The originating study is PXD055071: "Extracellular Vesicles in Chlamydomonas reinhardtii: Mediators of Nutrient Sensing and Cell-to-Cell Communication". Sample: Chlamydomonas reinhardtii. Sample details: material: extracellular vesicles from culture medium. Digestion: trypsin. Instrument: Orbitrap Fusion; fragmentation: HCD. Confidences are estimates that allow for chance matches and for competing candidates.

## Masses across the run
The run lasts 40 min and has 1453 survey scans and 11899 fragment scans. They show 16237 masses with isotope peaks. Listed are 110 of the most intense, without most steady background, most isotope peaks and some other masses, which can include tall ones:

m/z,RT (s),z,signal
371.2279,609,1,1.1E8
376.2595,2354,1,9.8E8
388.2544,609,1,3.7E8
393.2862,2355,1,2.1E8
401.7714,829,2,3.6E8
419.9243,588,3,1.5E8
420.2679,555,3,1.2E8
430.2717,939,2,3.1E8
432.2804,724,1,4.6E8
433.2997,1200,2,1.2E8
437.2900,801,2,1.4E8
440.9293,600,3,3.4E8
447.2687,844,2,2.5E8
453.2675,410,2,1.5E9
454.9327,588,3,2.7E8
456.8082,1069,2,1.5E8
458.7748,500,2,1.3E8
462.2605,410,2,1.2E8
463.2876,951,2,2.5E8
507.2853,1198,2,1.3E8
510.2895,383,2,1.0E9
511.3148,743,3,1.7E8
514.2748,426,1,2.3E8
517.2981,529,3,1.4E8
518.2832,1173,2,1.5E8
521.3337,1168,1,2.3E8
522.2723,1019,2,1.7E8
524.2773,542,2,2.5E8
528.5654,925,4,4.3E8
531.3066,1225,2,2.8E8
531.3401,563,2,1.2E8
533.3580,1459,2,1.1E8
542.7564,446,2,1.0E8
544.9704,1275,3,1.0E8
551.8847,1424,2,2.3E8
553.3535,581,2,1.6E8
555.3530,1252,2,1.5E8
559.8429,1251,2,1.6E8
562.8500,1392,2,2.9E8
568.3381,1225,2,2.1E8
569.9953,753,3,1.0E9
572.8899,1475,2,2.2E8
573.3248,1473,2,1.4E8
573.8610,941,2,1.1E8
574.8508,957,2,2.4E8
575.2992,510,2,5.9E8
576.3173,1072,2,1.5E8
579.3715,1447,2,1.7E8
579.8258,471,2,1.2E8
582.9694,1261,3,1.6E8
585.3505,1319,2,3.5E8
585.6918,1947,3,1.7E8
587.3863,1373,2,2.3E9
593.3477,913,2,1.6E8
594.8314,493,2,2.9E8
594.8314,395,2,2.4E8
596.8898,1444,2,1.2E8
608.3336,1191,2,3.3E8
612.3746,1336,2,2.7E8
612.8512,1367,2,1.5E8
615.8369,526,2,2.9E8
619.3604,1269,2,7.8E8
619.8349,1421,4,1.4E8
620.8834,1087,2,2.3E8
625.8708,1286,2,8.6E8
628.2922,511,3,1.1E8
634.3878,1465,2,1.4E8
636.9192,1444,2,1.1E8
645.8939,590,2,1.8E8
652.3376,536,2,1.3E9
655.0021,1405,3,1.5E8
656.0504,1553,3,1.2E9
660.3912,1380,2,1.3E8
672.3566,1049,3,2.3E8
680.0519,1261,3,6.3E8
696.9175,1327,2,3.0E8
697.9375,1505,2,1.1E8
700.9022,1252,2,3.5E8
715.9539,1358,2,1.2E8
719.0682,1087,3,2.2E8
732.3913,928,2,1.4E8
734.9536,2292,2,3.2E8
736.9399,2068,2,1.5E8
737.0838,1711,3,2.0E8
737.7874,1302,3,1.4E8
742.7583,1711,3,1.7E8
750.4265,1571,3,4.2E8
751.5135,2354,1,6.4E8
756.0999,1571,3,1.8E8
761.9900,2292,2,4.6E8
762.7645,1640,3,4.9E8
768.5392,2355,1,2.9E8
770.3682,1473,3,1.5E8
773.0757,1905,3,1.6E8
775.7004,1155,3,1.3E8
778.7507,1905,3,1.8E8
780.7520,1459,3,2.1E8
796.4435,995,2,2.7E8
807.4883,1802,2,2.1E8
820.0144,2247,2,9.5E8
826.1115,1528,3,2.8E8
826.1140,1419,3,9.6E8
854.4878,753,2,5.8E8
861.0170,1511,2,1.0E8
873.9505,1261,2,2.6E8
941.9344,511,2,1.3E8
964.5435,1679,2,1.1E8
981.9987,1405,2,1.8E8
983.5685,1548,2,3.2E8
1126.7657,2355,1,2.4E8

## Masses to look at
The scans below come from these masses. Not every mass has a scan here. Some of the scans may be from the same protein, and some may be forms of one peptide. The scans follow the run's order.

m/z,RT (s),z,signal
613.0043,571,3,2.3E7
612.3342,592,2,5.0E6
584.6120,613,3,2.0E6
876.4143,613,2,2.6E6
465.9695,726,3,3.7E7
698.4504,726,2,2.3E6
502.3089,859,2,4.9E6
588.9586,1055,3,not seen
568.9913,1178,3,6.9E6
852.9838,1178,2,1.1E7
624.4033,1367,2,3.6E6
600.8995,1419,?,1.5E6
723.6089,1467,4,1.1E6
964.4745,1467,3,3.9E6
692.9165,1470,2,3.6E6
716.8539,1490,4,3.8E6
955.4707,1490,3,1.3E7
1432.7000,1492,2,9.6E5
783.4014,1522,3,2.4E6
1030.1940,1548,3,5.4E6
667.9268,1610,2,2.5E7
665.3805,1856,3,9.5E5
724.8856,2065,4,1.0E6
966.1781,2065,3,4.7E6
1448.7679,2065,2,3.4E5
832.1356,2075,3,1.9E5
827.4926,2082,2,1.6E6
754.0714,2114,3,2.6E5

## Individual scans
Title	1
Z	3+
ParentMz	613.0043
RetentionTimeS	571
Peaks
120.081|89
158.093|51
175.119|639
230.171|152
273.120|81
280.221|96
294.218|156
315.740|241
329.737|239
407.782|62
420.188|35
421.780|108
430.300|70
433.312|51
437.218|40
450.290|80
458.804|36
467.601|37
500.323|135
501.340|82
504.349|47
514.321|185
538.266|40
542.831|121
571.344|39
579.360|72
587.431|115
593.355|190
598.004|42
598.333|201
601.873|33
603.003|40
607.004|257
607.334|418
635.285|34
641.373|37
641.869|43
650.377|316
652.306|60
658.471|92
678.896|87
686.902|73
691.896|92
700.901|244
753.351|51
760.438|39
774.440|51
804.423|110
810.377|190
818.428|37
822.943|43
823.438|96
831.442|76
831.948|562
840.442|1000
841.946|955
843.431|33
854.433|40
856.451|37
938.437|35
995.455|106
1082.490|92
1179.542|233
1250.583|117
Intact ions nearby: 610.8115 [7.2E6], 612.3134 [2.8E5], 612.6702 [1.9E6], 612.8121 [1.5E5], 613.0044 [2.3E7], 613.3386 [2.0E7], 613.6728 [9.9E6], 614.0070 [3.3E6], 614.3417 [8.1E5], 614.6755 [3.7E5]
Shortlist:
1. (tmt)-K(tmt)APSGQGTNTFDR, very strong
Identified fragments: 120.081 is imm F, 158.093 is y1-NH3, 175.119 is y1, 230.171 is cleaved tag, 273.120 is y2-NH3, 294.218 is b1++, 329.737 is b2++, 420.188 is y3-NH3, 421.780 is b4++, 437.218 is y3, 450.290 is b5++, 514.321 is b6++, 538.266 is y4, 542.831 is b7++, 587.431 is b1, 593.355 is b8++, 607.004 is prec-H2O+++, 607.334 is prec-NH3+++, 635.285 is y5-NH3, 641.373 is b9-H2O++, 641.869 is b9-NH3++, 650.377 is b9++, 652.306 is y5, 658.471 is b2, 691.896 is b10-H2O++, 700.901 is b10++, 753.351 is y6, 774.440 is b11++, 810.377 is y7, 822.943 is b12-H2O++, 823.438 is b12-NH3++, 831.948 is b12++, 938.437 is y8, 995.455 is y9, 1082.490 is y10, 1179.542 is y11, 1250.583 is y12

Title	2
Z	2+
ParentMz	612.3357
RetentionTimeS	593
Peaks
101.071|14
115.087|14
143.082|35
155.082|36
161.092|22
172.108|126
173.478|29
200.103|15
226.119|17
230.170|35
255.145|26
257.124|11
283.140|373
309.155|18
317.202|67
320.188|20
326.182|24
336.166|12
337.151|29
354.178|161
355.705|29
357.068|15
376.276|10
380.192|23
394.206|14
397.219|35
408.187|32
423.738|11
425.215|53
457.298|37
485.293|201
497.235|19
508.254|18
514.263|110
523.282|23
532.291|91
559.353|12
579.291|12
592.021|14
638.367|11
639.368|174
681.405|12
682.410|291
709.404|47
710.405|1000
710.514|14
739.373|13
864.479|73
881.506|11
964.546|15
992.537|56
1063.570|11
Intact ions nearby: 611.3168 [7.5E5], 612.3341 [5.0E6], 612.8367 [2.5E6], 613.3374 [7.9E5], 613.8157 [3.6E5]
Shortlist:
1. (tmt)-SPAPGAPGQAAA, very strong
Identified fragments: 101.071 is imm Q, 143.082 is y2-H2O, 155.082 is internal PG, 161.092 is y2, 172.108 is internal QA-CO, 200.103 is internal QA, 226.119 is internal APG, 230.170 is cleaved tag, 257.124 is internal GQA, 283.140 is internal PGQ, 317.202 is b1, 354.178 is internal APGQ, 380.192 is internal PGAPG, 394.206 is internal PAPGA, 425.215 is internal PGQAA, 457.298 is a3, 485.293 is b3, 497.235 is y6-NH3, 508.254 is internal PGAPGQ, 514.263 is y6, 639.368 is b5, 682.410 is a6, 710.405 is b6, 739.373 is y9, 864.479 is b8, 964.546 is a9, 992.537 is b9, 1063.570 is b10

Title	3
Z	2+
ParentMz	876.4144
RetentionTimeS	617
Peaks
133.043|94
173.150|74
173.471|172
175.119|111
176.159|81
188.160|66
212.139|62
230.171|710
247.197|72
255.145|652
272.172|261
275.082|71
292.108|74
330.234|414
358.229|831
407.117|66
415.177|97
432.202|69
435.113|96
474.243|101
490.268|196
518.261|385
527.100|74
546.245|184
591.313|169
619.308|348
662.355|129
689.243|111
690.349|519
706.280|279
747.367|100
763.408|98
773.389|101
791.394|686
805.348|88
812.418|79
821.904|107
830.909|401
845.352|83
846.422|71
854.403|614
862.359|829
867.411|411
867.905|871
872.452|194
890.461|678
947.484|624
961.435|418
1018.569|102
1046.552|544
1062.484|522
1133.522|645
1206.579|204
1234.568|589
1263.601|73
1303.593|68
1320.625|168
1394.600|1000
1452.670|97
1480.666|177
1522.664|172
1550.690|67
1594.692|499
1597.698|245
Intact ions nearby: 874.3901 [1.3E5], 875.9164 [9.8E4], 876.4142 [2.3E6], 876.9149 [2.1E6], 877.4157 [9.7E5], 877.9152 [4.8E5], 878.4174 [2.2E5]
Shortlist:
1. (tmt)-QC(cam)TATVGVC(cam)GGC(cam)PR, very strong
Identified fragments: 133.043 is imm C(cam), 175.119 is y1, 230.171 is cleaved tag, 255.145 is y2-NH3, 272.172 is y2, 275.082 is internal C(cam)GG, 330.234 is a1, 358.229 is b1, 415.177 is y3-NH3, 432.202 is y3, 435.113 is internal C(cam)GGC(cam), 490.268 is a2, 518.261 is b2, 546.245 is y5, 591.313 is a3, 619.308 is b3, 662.355 is a4, 690.349 is b4, 706.280 is y6, 773.389 is b5-H2O, 791.394 is b5, 805.348 is y7, 862.359 is y8, 867.411 is prec-H2O++, 867.905 is prec-NH3++, 872.452 is b6-H2O, 890.461 is b6, 947.484 is b7, 961.435 is y9, 1046.552 is b8, 1062.484 is y10, 1133.522 is y11, 1206.579 is b9, 1234.568 is y12, 1263.601 is b10, 1303.593 is b11-NH3, 1320.625 is b11, 1394.600 is y13, 1452.670 is a12, 1480.666 is b12

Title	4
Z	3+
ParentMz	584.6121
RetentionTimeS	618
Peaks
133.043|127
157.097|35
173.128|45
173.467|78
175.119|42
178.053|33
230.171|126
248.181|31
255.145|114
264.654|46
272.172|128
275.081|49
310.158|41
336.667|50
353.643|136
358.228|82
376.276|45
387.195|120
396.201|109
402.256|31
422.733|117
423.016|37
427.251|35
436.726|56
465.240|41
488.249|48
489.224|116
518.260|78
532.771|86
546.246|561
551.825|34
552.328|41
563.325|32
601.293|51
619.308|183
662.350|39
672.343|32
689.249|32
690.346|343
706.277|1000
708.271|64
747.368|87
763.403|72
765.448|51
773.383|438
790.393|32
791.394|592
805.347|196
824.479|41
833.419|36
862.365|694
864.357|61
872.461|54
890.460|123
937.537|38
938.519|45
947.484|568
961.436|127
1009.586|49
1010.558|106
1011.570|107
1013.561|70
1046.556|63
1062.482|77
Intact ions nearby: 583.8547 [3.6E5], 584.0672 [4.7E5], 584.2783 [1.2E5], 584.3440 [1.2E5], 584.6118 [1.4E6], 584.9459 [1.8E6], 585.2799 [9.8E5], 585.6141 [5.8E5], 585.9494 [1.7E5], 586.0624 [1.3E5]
The same neutral mass as scan 3, in a different charge state and at about the same time. Recurring here: scan 3's y1, y2, y5, y6, y7, y8, y9 and y10.
Shortlist:
1. (tmt)-QC(cam)TATVGVC(cam)GGC(cam)PR, very strong
Identified fragments: 133.043 is imm C(cam), 157.097 is internal VG, 175.119 is y1, 230.171 is cleaved tag, 255.145 is y2-NH3, 272.172 is y2, 275.081 is internal C(cam)GG, 353.643 is y6++, 358.228 is b1, 489.224 is y4, 518.260 is b2, 546.246 is y5, 601.293 is b3-H2O, 619.308 is b3, 662.350 is a4, 689.249 is y6-NH3, 690.346 is b4, 706.277 is y6, 763.403 is a5, 773.383 is b5-H2O, 791.394 is b5, 805.347 is y7, 862.365 is y8, 890.460 is b6, 947.484 is b7, 961.436 is y9, 1046.556 is b8, 1062.482 is y10

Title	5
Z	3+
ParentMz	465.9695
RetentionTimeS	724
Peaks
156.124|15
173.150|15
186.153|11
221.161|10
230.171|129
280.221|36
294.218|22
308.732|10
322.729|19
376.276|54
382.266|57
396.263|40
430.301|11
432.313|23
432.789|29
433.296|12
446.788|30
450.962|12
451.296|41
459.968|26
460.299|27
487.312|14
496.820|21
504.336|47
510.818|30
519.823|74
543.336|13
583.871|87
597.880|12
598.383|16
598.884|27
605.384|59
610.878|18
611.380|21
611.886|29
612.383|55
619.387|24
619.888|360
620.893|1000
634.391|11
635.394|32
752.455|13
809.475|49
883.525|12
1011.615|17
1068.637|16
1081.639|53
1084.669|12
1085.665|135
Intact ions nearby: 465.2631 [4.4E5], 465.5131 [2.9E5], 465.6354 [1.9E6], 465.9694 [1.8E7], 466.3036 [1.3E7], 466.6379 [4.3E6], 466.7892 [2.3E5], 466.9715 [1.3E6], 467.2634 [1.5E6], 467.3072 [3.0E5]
Shortlist:
1. (tmt)-K(tmt)GFSAAK(tmt), strong
Identified fragments: 230.171 is cleaved tag, 294.218 is b1++, 322.729 is b2++, 376.276 is y1, 396.263 is b3++, 459.968 is prec-H2O+++, 460.299 is prec-NH3+++, 510.818 is b6++, 605.384 is y4, 752.455 is y5, 809.475 is y6

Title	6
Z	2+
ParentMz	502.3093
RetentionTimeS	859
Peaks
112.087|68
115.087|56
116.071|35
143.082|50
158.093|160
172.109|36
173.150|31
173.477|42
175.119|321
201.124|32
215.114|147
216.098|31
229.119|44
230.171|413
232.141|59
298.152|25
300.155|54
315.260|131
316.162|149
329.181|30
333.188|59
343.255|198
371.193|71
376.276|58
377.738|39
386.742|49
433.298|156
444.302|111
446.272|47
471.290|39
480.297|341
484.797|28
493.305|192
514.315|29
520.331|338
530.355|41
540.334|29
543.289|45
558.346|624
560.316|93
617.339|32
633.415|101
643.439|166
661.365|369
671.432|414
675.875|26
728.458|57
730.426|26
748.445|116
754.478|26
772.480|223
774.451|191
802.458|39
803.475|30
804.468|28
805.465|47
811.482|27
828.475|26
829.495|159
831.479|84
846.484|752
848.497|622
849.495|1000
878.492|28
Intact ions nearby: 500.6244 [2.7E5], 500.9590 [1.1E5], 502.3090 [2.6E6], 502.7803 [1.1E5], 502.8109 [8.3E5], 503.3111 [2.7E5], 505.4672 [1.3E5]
Shortlist:
1. (tmt)-LTNITGR, very strong
Identified fragments: 112.087 is imm R-NH3, 158.093 is y1-NH3, 175.119 is y1, 215.114 is y2-NH3, 230.171 is cleaved tag, 232.141 is y2, 315.260 is a1, 316.162 is y3-NH3, 329.181 is internal TNI, 333.188 is y3, 343.255 is b1, 444.302 is b2, 446.272 is y4, 493.305 is prec-H2O++, 530.355 is a3, 540.334 is b3-H2O, 543.289 is y5-NH3, 558.346 is b3, 560.316 is y5, 643.439 is a4, 661.365 is y6, 671.432 is b4, 772.480 is b5, 811.482 is b6-H2O, 829.495 is b6

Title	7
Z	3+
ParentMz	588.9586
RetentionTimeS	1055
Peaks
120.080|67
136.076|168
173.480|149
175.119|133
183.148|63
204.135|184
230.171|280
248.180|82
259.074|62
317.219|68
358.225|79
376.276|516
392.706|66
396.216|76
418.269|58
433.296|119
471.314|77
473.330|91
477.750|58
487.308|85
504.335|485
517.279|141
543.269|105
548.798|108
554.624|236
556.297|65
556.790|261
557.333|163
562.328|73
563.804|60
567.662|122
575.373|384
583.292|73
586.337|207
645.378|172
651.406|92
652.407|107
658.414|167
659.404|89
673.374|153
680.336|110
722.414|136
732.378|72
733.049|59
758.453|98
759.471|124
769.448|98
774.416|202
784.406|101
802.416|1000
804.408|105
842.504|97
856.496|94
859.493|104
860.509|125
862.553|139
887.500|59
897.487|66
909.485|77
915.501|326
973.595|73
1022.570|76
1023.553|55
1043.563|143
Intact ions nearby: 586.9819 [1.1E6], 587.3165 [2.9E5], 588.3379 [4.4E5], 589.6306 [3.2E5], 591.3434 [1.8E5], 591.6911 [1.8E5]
Shortlist:
1. (tmt)-RFEEYMYGTSPR, strong
Identified fragments: 120.080 is imm F, 136.076 is imm Y, 175.119 is y1, 230.171 is cleaved tag, 396.216 is b4++, 477.750 is b5++, 517.279 is y5, 543.269 is b6++, 583.292 is prec-NH3+++, 680.336 is y6

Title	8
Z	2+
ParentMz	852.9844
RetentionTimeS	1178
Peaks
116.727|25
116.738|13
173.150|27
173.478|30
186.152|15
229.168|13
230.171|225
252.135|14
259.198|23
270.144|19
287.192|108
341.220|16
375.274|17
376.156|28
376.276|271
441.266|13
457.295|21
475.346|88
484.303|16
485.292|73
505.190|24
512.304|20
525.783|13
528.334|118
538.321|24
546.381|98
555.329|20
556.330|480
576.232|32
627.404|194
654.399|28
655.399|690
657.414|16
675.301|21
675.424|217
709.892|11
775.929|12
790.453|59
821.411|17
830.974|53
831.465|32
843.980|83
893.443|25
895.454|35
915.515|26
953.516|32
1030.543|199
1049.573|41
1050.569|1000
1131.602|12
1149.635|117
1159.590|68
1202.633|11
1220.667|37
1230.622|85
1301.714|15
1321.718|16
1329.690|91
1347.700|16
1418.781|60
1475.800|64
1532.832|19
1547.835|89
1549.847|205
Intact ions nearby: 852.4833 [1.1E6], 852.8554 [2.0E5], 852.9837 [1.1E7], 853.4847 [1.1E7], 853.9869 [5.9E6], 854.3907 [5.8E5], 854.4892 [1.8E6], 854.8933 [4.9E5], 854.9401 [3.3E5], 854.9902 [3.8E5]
Shortlist:
1. (tmt)-GPTAVPYDEAVK(tmt), very strong
Identified fragments: 230.171 is cleaved tag, 252.135 is internal PTA-H2O, 259.198 is a1, 270.144 is internal PTA, 287.192 is b1, 376.276 is y1, 457.295 is a3, 475.346 is y2, 485.292 is b3, 505.190 is internal PYDE, 525.783 is y7++, 528.334 is a4, 538.321 is b4-H2O, 546.381 is y3, 556.330 is b4, 576.232 is internal PYDEA, 627.404 is a5, 655.399 is b5, 657.414 is y4-H2O, 675.301 is internal PYDEAV, 675.424 is y4, 709.892 is y11++, 790.453 is y5, 843.980 is prec-H2O++, 915.515 is b7, 953.516 is y6, 1030.543 is b8, 1050.569 is y7, 1149.635 is y8, 1159.590 is b9, 1202.633 is a10, 1220.667 is y9, 1230.622 is b10, 1321.718 is y10, 1329.690 is b11, 1418.781 is y11

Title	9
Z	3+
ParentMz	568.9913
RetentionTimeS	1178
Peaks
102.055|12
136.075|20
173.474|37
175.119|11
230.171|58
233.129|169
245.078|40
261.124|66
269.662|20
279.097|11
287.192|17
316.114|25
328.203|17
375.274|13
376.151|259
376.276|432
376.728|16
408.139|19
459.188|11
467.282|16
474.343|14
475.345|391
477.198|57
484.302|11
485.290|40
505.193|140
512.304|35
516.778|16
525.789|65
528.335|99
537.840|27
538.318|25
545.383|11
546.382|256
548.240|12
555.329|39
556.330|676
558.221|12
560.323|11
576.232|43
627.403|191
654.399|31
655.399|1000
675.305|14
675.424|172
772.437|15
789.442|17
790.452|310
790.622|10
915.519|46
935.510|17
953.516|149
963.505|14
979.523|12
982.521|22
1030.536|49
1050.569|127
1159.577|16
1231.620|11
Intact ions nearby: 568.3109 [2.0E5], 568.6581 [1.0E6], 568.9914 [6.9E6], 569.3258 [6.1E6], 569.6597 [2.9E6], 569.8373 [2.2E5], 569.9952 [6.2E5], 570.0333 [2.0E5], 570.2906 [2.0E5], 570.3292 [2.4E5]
Same neutral mass as scan 8, in a different charge state and at about the same time. Shared peaks include that scan's y1, y2, y3, y4, y5, y6, y7 and y7++.
Shortlist:
1. (tmt)-GPTAVPYDEAVK(tmt), very strong
Identified fragments: 102.055 is imm E, 136.075 is imm Y, 230.171 is cleaved tag, 233.129 is internal PY-CO, 245.078 is internal DE, 261.124 is internal PY, 279.097 is internal YD, 287.192 is b1, 316.114 is internal DEA, 376.151 is internal PYD, 376.276 is y1, 408.139 is internal YDE, 467.282 is b3-H2O, 475.345 is y2, 485.290 is b3, 505.193 is internal PYDE, 516.778 is y7-H2O++, 525.789 is y7++, 528.335 is a4, 538.318 is b4-H2O, 546.382 is y3, 556.330 is b4, 576.232 is internal PYDEA, 627.403 is a5, 655.399 is b5, 675.424 is y4, 772.437 is y5-H2O, 790.452 is y5, 915.519 is b7, 935.510 is y6-H2O, 953.516 is y6, 1030.536 is b8, 1050.569 is y7, 1159.577 is b9

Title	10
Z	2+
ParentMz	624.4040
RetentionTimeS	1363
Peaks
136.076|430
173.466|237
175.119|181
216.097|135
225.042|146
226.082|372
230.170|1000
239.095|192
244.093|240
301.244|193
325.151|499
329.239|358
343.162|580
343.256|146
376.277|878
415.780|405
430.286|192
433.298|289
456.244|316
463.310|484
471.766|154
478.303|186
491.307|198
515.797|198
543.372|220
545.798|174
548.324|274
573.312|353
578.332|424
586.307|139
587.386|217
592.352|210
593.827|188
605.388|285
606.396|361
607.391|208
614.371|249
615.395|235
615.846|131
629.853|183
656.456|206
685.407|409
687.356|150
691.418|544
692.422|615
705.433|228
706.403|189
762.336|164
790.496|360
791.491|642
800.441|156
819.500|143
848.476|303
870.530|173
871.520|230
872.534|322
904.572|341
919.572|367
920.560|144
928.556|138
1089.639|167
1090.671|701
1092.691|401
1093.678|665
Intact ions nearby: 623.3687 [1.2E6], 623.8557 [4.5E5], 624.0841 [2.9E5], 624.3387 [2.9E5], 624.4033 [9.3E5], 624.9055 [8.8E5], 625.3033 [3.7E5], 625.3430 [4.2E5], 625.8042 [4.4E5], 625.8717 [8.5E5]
Shortlist:
1. (tmt)-VTILTDK(tmt), very strong
Identified fragments: 230.170 is cleaved tag, 301.244 is a1, 329.239 is b1, 376.277 is y1, 430.286 is b2, 491.307 is y2, 543.372 is b3, 592.352 is y3, 615.395 is prec-H2O++, 656.456 is b4, 705.433 is y4, 872.534 is b6, 919.572 is y6

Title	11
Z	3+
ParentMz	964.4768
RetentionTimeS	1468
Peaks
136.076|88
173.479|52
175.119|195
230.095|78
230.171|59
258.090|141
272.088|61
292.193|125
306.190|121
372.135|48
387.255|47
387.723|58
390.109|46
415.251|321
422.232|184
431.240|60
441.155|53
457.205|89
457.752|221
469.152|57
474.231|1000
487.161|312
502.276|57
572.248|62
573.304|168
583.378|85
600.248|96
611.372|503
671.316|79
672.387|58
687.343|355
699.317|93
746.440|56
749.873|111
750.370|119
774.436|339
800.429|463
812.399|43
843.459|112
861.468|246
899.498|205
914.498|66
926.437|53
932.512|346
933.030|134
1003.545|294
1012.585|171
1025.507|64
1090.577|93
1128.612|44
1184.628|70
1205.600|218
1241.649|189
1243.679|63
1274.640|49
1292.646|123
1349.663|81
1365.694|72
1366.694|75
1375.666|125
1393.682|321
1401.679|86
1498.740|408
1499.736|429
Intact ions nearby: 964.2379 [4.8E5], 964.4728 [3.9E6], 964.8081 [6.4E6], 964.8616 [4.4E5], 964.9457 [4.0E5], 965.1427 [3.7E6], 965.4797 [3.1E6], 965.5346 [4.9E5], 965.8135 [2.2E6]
Shortlist:
1. (tmt)-GQPVYSAASDSTPC(cam)GGDLVINVPSDR, very strong
Identified fragments: 136.076 is imm Y, 175.119 is y1, 230.095 is internal PC(cam)-CO, 230.171 is cleaved tag, 258.090 is internal PC(cam), 372.135 is internal PC(cam)GG, 387.255 is a2, 390.109 is internal C(cam)GGD, 415.251 is b2, 457.205 is y4-NH3, 474.231 is y4, 487.161 is internal PC(cam)GGD, 573.304 is y5, 583.378 is a4, 600.248 is internal PC(cam)GGDL, 611.372 is b4, 687.343 is y6, 746.440 is a5, 749.873 is y14++, 750.370 is y14++ M+1, 774.436 is b5, 800.429 is y7, 843.459 is b6-H2O, 861.468 is b6, 899.498 is y8, 914.498 is b7-H2O, 932.512 is b7, 1003.545 is b8, 1012.585 is y9, 1090.577 is b9, 1184.628 is y11, 1205.600 is b10, 1241.649 is y12, 1292.646 is b11, 1365.694 is a12, 1366.694 is a12 M+1, 1375.666 is b12-H2O, 1393.682 is b12, 1401.679 is y13, 1498.740 is y14, 1499.736 is y14 M+1

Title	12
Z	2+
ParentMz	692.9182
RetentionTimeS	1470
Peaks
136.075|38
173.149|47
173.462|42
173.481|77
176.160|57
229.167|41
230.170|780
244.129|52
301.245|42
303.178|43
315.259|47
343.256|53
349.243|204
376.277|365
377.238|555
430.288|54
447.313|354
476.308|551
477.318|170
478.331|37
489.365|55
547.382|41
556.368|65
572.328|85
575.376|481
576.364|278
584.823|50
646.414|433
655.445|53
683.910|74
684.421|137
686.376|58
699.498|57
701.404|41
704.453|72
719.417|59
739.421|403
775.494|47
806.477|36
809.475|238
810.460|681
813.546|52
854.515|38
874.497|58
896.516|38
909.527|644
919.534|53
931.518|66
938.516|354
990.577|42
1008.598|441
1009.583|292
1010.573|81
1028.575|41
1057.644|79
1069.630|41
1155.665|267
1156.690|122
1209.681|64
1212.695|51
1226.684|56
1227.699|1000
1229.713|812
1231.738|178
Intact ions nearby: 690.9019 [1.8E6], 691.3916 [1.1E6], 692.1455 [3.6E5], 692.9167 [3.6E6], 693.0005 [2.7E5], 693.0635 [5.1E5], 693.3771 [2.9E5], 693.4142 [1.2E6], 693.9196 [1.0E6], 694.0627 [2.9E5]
Shortlist:
1. (tmt)-FVVAYEAK(tmt), very strong
Identified fragments: 136.075 is imm Y, 230.170 is cleaved tag, 349.243 is a1, 376.277 is y1, 377.238 is b1, 430.288 is y2-NH3, 447.313 is y2, 476.308 is b2, 547.382 is a3, 575.376 is b3, 576.364 is y3, 646.414 is b4, 683.910 is prec-H2O++, 739.421 is y4, 809.475 is b5, 810.460 is y5, 909.527 is y6, 938.516 is b6, 990.577 is y7-H2O, 1008.598 is y7

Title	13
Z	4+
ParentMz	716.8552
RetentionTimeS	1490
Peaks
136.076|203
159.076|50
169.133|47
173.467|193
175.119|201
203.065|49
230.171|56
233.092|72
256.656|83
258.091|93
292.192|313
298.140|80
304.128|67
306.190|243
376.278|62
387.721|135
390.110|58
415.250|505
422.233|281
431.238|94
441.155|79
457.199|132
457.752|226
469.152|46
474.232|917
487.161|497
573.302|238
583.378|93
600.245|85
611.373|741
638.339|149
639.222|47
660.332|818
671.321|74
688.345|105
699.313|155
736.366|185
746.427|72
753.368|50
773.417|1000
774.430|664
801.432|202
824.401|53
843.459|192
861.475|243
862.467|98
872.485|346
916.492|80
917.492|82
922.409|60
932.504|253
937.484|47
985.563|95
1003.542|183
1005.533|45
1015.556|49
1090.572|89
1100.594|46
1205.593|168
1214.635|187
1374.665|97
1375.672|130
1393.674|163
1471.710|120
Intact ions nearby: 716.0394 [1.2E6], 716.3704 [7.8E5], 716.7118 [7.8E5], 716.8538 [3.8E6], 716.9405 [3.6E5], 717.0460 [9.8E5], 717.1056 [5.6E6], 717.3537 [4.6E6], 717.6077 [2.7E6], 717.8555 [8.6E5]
Shortlist:
1. (tmt)-GQPVYSAASDSTPC(cam)GGDLVISVPSDR, very strong
Identified fragments: 136.076 is imm Y, 159.076 is internal SA, 175.119 is y1, 203.065 is internal SD, 230.171 is cleaved tag, 258.091 is internal PC(cam), 390.110 is internal C(cam)GGD, 415.250 is b2, 457.199 is y4-NH3, 474.232 is y4, 487.161 is internal PC(cam)GGD, 573.302 is y5, 583.378 is a4, 600.245 is internal PC(cam)GGDL, 611.373 is b4, 660.332 is y6, 736.366 is y14++, 773.417 is y7, 774.430 is b5, 843.459 is b6-H2O, 861.475 is b6, 872.485 is y8, 932.504 is b7, 985.563 is y9, 1003.542 is b8, 1090.572 is b9, 1100.594 is y10, 1205.593 is b10, 1214.635 is y12, 1374.665 is y13, 1375.672 is b12-H2O, 1393.674 is b12, 1471.710 is y14

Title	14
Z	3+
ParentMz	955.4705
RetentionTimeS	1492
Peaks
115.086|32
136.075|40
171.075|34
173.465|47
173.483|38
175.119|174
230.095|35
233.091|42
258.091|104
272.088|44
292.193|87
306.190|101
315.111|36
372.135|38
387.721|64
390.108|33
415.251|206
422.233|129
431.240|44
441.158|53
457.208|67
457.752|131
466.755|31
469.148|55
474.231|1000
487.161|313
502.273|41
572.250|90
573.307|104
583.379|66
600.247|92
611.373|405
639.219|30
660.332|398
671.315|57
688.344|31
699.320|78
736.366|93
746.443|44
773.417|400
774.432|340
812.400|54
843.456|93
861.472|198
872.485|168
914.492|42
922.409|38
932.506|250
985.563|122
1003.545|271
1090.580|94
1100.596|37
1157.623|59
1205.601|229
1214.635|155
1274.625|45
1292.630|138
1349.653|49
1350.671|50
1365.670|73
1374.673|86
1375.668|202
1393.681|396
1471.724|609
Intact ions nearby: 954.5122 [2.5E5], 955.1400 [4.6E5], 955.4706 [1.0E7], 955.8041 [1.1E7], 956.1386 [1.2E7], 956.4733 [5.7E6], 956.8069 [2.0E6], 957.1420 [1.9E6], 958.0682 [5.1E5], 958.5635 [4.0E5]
The same neutral mass as scan 13, at another charge and at about the same time. Recurring here: that scan's y7, y8, y9, y10, y12, y13, y14 and y14++.
Shortlist:
1. (tmt)-GQPVYSAASDSTPC(cam)GGDLVISVPSDR, very strong
Identified fragments: 136.075 is imm Y, 175.119 is y1, 230.095 is internal PC(cam)-CO, 258.091 is internal PC(cam), 315.111 is internal PC(cam)G, 372.135 is internal PC(cam)GG, 390.108 is internal C(cam)GGD, 415.251 is b2, 457.208 is y4-NH3, 474.231 is y4, 487.161 is internal PC(cam)GGD, 583.379 is a4, 600.247 is internal PC(cam)GGDL, 611.373 is b4, 660.332 is y6, 736.366 is y14++, 746.443 is a5, 773.417 is y7, 774.432 is b5, 843.456 is b6-H2O, 861.472 is b6, 872.485 is y8, 914.492 is b7-H2O, 932.506 is b7, 985.563 is y9, 1003.545 is b8, 1090.580 is b9, 1100.596 is y10, 1157.623 is y11, 1205.601 is b10, 1214.635 is y12, 1274.625 is b11-H2O, 1292.630 is b11, 1374.673 is y13, 1375.668 is b12-H2O, 1393.681 is b12, 1471.724 is y14

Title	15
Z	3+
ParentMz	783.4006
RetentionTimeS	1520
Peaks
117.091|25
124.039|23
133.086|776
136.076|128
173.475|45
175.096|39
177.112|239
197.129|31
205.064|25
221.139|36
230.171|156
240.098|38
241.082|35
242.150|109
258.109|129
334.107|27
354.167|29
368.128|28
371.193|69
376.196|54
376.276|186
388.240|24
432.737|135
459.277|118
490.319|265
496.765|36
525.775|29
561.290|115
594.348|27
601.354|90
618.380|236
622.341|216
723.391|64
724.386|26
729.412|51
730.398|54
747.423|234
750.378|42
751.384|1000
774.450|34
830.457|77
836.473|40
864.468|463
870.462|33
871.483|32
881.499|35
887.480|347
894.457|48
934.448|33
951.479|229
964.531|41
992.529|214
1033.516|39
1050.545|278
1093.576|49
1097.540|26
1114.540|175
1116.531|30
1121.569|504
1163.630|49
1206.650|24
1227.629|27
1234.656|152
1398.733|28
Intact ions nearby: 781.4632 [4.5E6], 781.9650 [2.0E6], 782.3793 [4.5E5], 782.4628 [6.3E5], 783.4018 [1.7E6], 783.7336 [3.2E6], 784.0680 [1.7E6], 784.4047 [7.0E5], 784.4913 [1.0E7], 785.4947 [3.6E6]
Shortlist:
1. (tmt)-GTAYELQEIYGM(ox)EQNK(tmt), very strong
Identified fragments: 136.076 is imm Y, 205.064 is internal GM(ox), 230.171 is cleaved tag, 240.098 is internal QE-H2O, 242.150 is internal LQ, 258.109 is internal QE, 334.107 is internal GM(ox)E, 368.128 is internal YGM(ox), 371.193 is internal ELQ, 376.276 is y1, 388.240 is b2, 459.277 is b3, 490.319 is y2, 594.348 is a4, 601.354 is y3-NH3, 618.380 is y3, 622.341 is b4, 723.391 is a5, 729.412 is y4-H2O, 730.398 is y4-NH3, 747.423 is y4, 751.384 is b5, 830.457 is y5-CH4SO, 836.473 is a6, 864.468 is b6, 887.480 is y6-CH4SO, 894.457 is y5, 934.448 is y6-NH3, 951.479 is y6, 964.531 is a7, 992.529 is b7, 1050.545 is y7-CH4SO, 1093.576 is a8, 1114.540 is y7, 1121.569 is b8, 1163.630 is y8-CH4SO, 1227.629 is y8, 1234.656 is b9

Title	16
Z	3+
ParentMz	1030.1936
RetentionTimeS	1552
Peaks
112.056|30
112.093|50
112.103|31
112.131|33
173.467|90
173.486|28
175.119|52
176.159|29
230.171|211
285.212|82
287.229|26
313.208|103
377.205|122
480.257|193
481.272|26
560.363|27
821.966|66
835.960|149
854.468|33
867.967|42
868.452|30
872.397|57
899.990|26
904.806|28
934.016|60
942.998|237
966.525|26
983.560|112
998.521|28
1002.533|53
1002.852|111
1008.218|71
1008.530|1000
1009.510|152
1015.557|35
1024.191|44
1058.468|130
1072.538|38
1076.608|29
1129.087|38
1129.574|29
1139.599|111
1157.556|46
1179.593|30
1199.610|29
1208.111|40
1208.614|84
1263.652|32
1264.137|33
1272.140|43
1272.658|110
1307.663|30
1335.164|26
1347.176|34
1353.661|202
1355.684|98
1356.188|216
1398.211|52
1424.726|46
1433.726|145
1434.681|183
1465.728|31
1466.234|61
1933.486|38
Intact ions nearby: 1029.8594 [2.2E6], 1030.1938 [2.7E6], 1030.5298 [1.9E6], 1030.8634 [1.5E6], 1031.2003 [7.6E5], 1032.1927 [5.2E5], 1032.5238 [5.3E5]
Shortlist:
1. (tmt)-M(ox)PAQGTLSGDSSK(tmt)PVVWYNDASFR as its M+1 isotope, very strong
Identified fragments: 175.119 is y1, 230.171 is cleaved tag, 377.205 is b1, 480.257 is y4, 867.967 is b13++, 872.397 is y7, 942.998 is y14++, 1008.530 is prec-CH4SO+++, 1015.557 is b16++, 1024.191 is prec-NH3+++, 1058.468 is y8, 1072.538 is y17++, 1129.087 is y18++, 1139.599 is b10-CH4SO, 1157.556 is y9, 1179.593 is y19++, 1199.610 is y20-NH3++, 1208.111 is y20++, 1208.614 is y20++ M+1, 1272.140 is y21++, 1307.663 is y22++, 1347.176 is y23-H2O++, 1353.661 is y11, 1356.188 is y23++

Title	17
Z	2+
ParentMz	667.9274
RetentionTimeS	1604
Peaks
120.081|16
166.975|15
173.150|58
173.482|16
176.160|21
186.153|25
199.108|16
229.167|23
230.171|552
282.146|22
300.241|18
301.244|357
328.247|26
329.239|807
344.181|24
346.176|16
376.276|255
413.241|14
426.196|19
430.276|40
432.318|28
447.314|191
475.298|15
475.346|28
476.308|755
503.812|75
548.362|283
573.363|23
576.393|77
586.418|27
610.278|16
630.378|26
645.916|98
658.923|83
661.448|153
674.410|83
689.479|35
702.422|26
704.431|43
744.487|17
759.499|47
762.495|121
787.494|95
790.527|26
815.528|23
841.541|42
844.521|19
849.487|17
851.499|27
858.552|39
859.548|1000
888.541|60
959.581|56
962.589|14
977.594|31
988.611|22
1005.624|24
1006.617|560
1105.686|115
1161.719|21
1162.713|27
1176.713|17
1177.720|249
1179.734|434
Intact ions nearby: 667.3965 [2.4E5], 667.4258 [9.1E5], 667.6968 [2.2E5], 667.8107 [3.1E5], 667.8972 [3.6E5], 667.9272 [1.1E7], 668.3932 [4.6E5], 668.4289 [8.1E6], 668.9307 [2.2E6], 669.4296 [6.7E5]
Shortlist:
1. (tmt)-VFPTLTAK(tmt), very strong
Identified fragments: 120.081 is imm F, 199.108 is internal PT, 230.171 is cleaved tag, 301.244 is a1, 329.239 is b1, 346.176 is internal FPT, 376.276 is y1, 413.241 is internal PTLT, 430.276 is y6++, 447.314 is y2, 476.308 is b2, 503.812 is y7++, 548.362 is y3, 573.363 is b3, 658.923 is prec-H2O++, 661.448 is y4, 674.410 is b4, 744.487 is y5-H2O, 759.499 is a5, 762.495 is y5, 787.494 is b5, 841.541 is y6-H2O, 859.548 is y6, 888.541 is b6, 959.581 is b7, 988.611 is y7-H2O, 1006.617 is y7

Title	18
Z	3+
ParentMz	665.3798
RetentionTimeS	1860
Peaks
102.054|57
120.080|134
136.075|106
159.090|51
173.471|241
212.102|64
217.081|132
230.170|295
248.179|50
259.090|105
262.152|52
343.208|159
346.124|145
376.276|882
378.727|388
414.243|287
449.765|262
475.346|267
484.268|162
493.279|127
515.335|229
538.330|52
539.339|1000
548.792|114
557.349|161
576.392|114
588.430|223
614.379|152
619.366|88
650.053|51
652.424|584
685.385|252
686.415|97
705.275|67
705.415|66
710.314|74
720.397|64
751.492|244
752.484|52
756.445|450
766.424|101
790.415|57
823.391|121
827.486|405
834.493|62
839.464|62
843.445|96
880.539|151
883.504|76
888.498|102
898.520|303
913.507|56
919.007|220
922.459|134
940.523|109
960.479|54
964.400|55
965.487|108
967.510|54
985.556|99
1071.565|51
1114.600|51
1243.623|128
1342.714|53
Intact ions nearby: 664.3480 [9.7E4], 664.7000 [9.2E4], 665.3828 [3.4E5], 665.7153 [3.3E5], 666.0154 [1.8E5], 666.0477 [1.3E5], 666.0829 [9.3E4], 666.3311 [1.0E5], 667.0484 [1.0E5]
Shortlist:
1. (tmt)-LAAEAAAASEEVIYK(tmt), very strong
Identified fragments: 102.054 is imm E, 136.075 is imm Y, 217.081 is internal SE, 230.170 is cleaved tag, 259.090 is internal EE, 346.124 is internal SEE, 376.276 is y1, 539.339 is y2, 614.379 is b4, 652.424 is y3, 751.492 is y4, 756.445 is b6, 827.486 is b7, 880.539 is y5, 898.520 is b8, 985.556 is b9, 1114.600 is b10, 1243.623 is b11, 1342.714 is b12

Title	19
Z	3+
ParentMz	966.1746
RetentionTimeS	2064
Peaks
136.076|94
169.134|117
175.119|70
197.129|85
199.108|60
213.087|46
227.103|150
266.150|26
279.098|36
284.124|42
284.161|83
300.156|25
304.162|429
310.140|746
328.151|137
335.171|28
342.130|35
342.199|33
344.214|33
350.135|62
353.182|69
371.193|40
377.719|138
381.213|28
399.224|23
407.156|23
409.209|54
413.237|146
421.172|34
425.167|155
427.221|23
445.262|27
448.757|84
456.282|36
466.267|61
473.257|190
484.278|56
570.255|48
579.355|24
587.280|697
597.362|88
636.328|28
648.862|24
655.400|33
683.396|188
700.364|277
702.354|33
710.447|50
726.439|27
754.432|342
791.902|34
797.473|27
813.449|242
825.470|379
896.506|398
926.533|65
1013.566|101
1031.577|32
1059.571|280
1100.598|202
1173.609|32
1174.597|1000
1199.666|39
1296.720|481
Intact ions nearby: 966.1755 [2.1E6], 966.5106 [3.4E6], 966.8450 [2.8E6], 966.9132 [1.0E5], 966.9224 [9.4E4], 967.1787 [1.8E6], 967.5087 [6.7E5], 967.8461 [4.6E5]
Shortlist:
1. (tmt)-NEPLAAAYDPETVPVSSLLLPADER, very strong
Identified fragments: 136.076 is imm Y, 169.134 is internal VP-CO, 175.119 is y1, 197.129 is internal VP, 199.108 is internal EP-CO, 213.087 is internal DP, 227.103 is internal EP, 266.150 is internal PVS-H2O, 279.098 is internal YD, 284.124 is internal PAD, 284.161 is internal PVS, 304.162 is y2, 310.140 is internal PET-H2O, 328.151 is internal PET, 342.130 is internal DPE, 344.214 is b1, 350.135 is internal AYD, 371.193 is internal PVSS, 421.172 is internal AAYD, 427.221 is internal PETV, 445.262 is a2, 473.257 is b2, 484.278 is internal PVSSL, 570.255 is y5-NH3, 587.280 is y5, 597.362 is internal PVSSLL, 648.862 is y12++, 655.400 is a4, 683.396 is b4, 700.364 is y6, 726.439 is a5, 754.432 is b5, 797.473 is a6, 813.449 is y7, 825.470 is b6, 896.506 is b7, 926.533 is y8, 1013.566 is y9, 1031.577 is a8, 1059.571 is b8, 1100.598 is y10, 1174.597 is b9, 1199.666 is y11, 1296.720 is y12

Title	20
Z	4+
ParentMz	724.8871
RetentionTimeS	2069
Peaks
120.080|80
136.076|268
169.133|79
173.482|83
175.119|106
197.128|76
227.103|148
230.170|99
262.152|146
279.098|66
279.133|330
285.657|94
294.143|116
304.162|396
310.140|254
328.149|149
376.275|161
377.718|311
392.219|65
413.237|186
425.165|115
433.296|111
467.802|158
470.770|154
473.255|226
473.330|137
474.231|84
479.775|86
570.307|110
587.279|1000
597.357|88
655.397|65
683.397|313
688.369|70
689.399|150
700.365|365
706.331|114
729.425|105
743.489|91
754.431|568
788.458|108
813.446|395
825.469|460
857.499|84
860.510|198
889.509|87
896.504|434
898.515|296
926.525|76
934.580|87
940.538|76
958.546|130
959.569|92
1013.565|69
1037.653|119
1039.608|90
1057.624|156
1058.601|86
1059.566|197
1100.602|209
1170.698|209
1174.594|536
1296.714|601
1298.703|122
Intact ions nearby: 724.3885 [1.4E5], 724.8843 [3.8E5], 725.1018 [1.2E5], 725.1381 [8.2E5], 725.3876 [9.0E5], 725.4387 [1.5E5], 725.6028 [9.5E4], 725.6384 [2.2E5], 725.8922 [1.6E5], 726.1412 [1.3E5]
The same neutral mass as scan 19, in a different charge state and at about the same time. The peaks in common include scan 19's y2, y5, y6, y7, y8, y9, y10 and y12.
Shortlist:
1. (tmt)-NEPLAAAYDPETVPVSSLLLPADER, very strong
Identified fragments: 136.076 is imm Y, 169.133 is internal VP-CO, 175.119 is y1, 197.128 is internal VP, 227.103 is internal EP, 230.170 is cleaved tag, 279.098 is internal YD, 294.143 is y5++, 304.162 is y2, 310.140 is internal PET-H2O, 328.149 is internal PET, 473.255 is b2, 570.307 is b3, 587.279 is y5, 597.357 is internal PVSSLL, 655.397 is a4, 683.397 is b4, 689.399 is y13-H2O++, 700.365 is y6, 754.431 is b5, 813.446 is y7, 825.469 is b6, 896.504 is b7, 926.525 is y8, 1013.565 is y9, 1059.566 is b8, 1100.602 is y10, 1174.594 is b9, 1296.714 is y12

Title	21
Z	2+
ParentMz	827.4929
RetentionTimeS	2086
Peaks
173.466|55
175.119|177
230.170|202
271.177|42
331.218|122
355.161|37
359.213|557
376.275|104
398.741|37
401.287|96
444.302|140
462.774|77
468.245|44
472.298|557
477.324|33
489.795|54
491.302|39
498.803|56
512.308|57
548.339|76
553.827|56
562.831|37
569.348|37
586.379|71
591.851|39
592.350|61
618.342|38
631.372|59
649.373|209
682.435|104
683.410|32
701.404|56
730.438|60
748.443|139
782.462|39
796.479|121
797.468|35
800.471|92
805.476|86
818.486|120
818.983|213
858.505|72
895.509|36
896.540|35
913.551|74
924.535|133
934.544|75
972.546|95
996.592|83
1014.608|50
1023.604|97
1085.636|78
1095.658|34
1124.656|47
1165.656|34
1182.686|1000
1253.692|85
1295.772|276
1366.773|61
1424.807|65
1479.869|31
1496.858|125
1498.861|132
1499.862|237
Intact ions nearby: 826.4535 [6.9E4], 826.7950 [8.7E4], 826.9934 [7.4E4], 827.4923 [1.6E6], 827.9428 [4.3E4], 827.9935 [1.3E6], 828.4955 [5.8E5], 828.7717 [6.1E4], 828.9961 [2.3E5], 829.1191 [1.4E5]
Shortlist:
1. (tmt)-ELPLNQVTELLR, very strong
Identified fragments: 175.119 is y1, 230.170 is cleaved tag, 271.177 is y2-NH3, 331.218 is a1, 359.213 is b1, 401.287 is y3, 444.302 is a2, 472.298 is b2, 569.348 is b3, 591.851 is y10++, 631.372 is y5, 682.435 is b4, 730.438 is y6, 796.479 is b5, 818.486 is prec-H2O++, 818.983 is prec-NH3++, 858.505 is y7, 896.540 is a6, 924.535 is b6, 972.546 is y8, 1023.604 is b7, 1085.636 is y9, 1124.656 is b8, 1165.656 is y10-NH3, 1182.686 is y10, 1253.692 is b9, 1295.772 is y11, 1366.773 is b10, 1479.869 is b11

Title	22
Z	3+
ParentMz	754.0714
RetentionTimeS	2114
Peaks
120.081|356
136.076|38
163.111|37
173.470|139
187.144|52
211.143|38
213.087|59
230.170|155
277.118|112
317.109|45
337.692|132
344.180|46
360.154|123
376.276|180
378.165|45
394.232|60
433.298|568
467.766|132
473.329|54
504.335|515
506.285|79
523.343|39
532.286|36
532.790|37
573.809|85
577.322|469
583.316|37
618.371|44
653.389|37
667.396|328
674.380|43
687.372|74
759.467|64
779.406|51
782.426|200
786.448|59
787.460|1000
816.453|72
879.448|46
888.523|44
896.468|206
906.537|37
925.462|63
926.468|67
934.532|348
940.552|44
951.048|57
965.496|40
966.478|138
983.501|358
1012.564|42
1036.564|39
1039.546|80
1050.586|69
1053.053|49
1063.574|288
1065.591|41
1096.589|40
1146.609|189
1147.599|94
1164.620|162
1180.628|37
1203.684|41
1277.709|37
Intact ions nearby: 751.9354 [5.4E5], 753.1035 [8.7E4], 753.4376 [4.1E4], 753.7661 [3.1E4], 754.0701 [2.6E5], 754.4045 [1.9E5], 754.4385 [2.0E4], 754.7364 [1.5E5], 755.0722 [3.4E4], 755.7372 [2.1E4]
Shortlist:
1. (tmt)-M(diox)IAPLFETLSNDYAGK(tmt), strong
Identified fragments: 120.081 is imm F, 136.076 is imm Y, 211.143 is internal PL, 230.170 is cleaved tag, 277.118 is internal FE, 317.109 is internal SND, 344.180 is internal ETL, 360.154 is internal FET-H2O, 376.276 is y1, 378.165 is internal FET, 433.298 is y2, 504.335 is y3, 506.285 is b2, 577.322 is b3, 667.396 is y4, 674.380 is b4, 759.467 is a5, 782.426 is y5, 787.460 is b5, 879.448 is y6-NH3, 896.468 is y6, 906.537 is a6, 934.532 is b6, 965.496 is y7-H2O, 966.478 is y7-NH3, 983.501 is y7, 1063.574 is b7, 1096.589 is y8, 1146.609 is b8-H2O, 1164.620 is b8, 1277.709 is b9

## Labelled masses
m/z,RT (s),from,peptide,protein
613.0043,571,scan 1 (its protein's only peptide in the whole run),(tmt)-K(tmt)APSGQGTNTFDR,Small ribosomal subunit protein uS10 domain-containing protein (A0A2K3CTK0) (rests on one peptide)
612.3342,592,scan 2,(tmt)-SPAPGAPGQAAA,RING-type E3 ubiquitin transferase (A8IE95)
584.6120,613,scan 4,(tmt)-QC(cam)TATVGVC(cam)GGC(cam)PR,Pherophorin domain-containing protein (A0A2K3DGV5)
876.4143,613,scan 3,(tmt)-QC(cam)TATVGVC(cam)GGC(cam)PR,Pherophorin domain-containing protein (A0A2K3DGV5)
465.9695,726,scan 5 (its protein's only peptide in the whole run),(tmt)-K(tmt)GFSAAK(tmt),HNH nuclease domain-containing protein (A8J1M7) (rests on one peptide)
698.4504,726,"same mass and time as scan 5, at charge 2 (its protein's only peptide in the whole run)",(tmt)-K(tmt)GFSAAK(tmt),HNH nuclease domain-containing protein (A8J1M7) (rests on one peptide)
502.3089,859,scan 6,(tmt)-LTNITGR,CSBP
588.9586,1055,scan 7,(tmt)-RFEEYMYGTSPR,CSBP
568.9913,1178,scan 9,(tmt)-GPTAVPYDEAVK(tmt),Uncharacterized protein (A0A2K3DLC5)
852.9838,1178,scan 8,(tmt)-GPTAVPYDEAVK(tmt),Uncharacterized protein (A0A2K3DLC5)
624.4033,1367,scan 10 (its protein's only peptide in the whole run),(tmt)-VTILTDK(tmt),RRM domain-containing protein (A0A2K3DNK3) (rests on one peptide)
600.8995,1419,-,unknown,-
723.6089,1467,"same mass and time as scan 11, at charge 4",(tmt)-GQPVYSAASDSTPC(cam)GGDLVINVPSDR,a variant or close relative of Pherophorin domain-containing protein (A0A2K3DGV5)
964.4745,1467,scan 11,(tmt)-GQPVYSAASDSTPC(cam)GGDLVINVPSDR,a variant or close relative of Pherophorin domain-containing protein (A0A2K3DGV5)
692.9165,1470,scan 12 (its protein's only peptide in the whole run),(tmt)-FVVAYEAK(tmt),Peptidase S1 domain-containing protein (A0A2K3CTJ8) (rests on one peptide)
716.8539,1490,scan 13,(tmt)-GQPVYSAASDSTPC(cam)GGDLVISVPSDR,Pherophorin domain-containing protein (A0A2K3DGV5)
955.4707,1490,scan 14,(tmt)-GQPVYSAASDSTPC(cam)GGDLVISVPSDR,Pherophorin domain-containing protein (A0A2K3DGV5)
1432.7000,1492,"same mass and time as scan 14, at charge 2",(tmt)-GQPVYSAASDSTPC(cam)GGDLVISVPSDR,Pherophorin domain-containing protein (A0A2K3DGV5)
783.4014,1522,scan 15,(tmt)-GTAYELQEIYGM(ox)EQNK(tmt),RING-type E3 ubiquitin transferase (A8IE95)
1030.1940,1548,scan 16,(tmt)-M(ox)PAQGTLSGDSSK(tmt)PVVWYNDASFR as its M+1 isotope,Pherophorin domain-containing protein (A0A2K3DGV5)
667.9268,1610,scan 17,(tmt)-VFPTLTAK(tmt),Uncharacterized protein (A0A2K3DLC5)
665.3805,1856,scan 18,(tmt)-LAAEAAAASEEVIYK(tmt),phenylalanine--tRNA ligase (A0A2K3D1B0)
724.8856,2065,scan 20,(tmt)-NEPLAAAYDPETVPVSSLLLPADER,Uncharacterized protein (A0A2K3DLC5)
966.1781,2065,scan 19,(tmt)-NEPLAAAYDPETVPVSSLLLPADER,Uncharacterized protein (A0A2K3DLC5)
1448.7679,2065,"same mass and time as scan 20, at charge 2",(tmt)-NEPLAAAYDPETVPVSSLLLPADER,Uncharacterized protein (A0A2K3DLC5)
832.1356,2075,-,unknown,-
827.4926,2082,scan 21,(tmt)-ELPLNQVTELLR,phenylalanine--tRNA ligase (A0A2K3D1B0)
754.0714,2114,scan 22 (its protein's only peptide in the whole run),(tmt)-M(diox)IAPLFETLSNDYAGK(tmt),TRXH (rests on one peptide)

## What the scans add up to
- Scans 2 and 15: 2 peptides of RING-type E3 ubiquitin transferase (CHLRE_03g173900v5, A8IE95). These scans cover residues 272-287 and 357-368 of its 368 residues.
- Scans 3, 4, 11, 13, 14 and 16: 4 peptides of Pherophorin domain-containing protein (CHLRE_08g364950v5, A0A2K3DGV5) or of its close relatives.
- Scans 6 and 7: 2 peptides of Sedoheptulose-1,7-bisphosphatase, chloroplastic (CSBP, P46284). These scans cover residues 199-205 and 371-382 of its 389 residues.
- Scans 8, 9, 17, 19 and 20: 3 peptides of Uncharacterized protein (CHLRE_07g351050v5, A0A2K3DLC5). These scans cover residues 17-28, 41-48 and 449-473 of its 592 residues.
- Scans 18 and 21: 2 peptides of phenylalanine--tRNA ligase (CHLRE_13g603900v5, A0A2K3D1B0). These scans cover residues 61-75 and 403-414 of its 625 residues.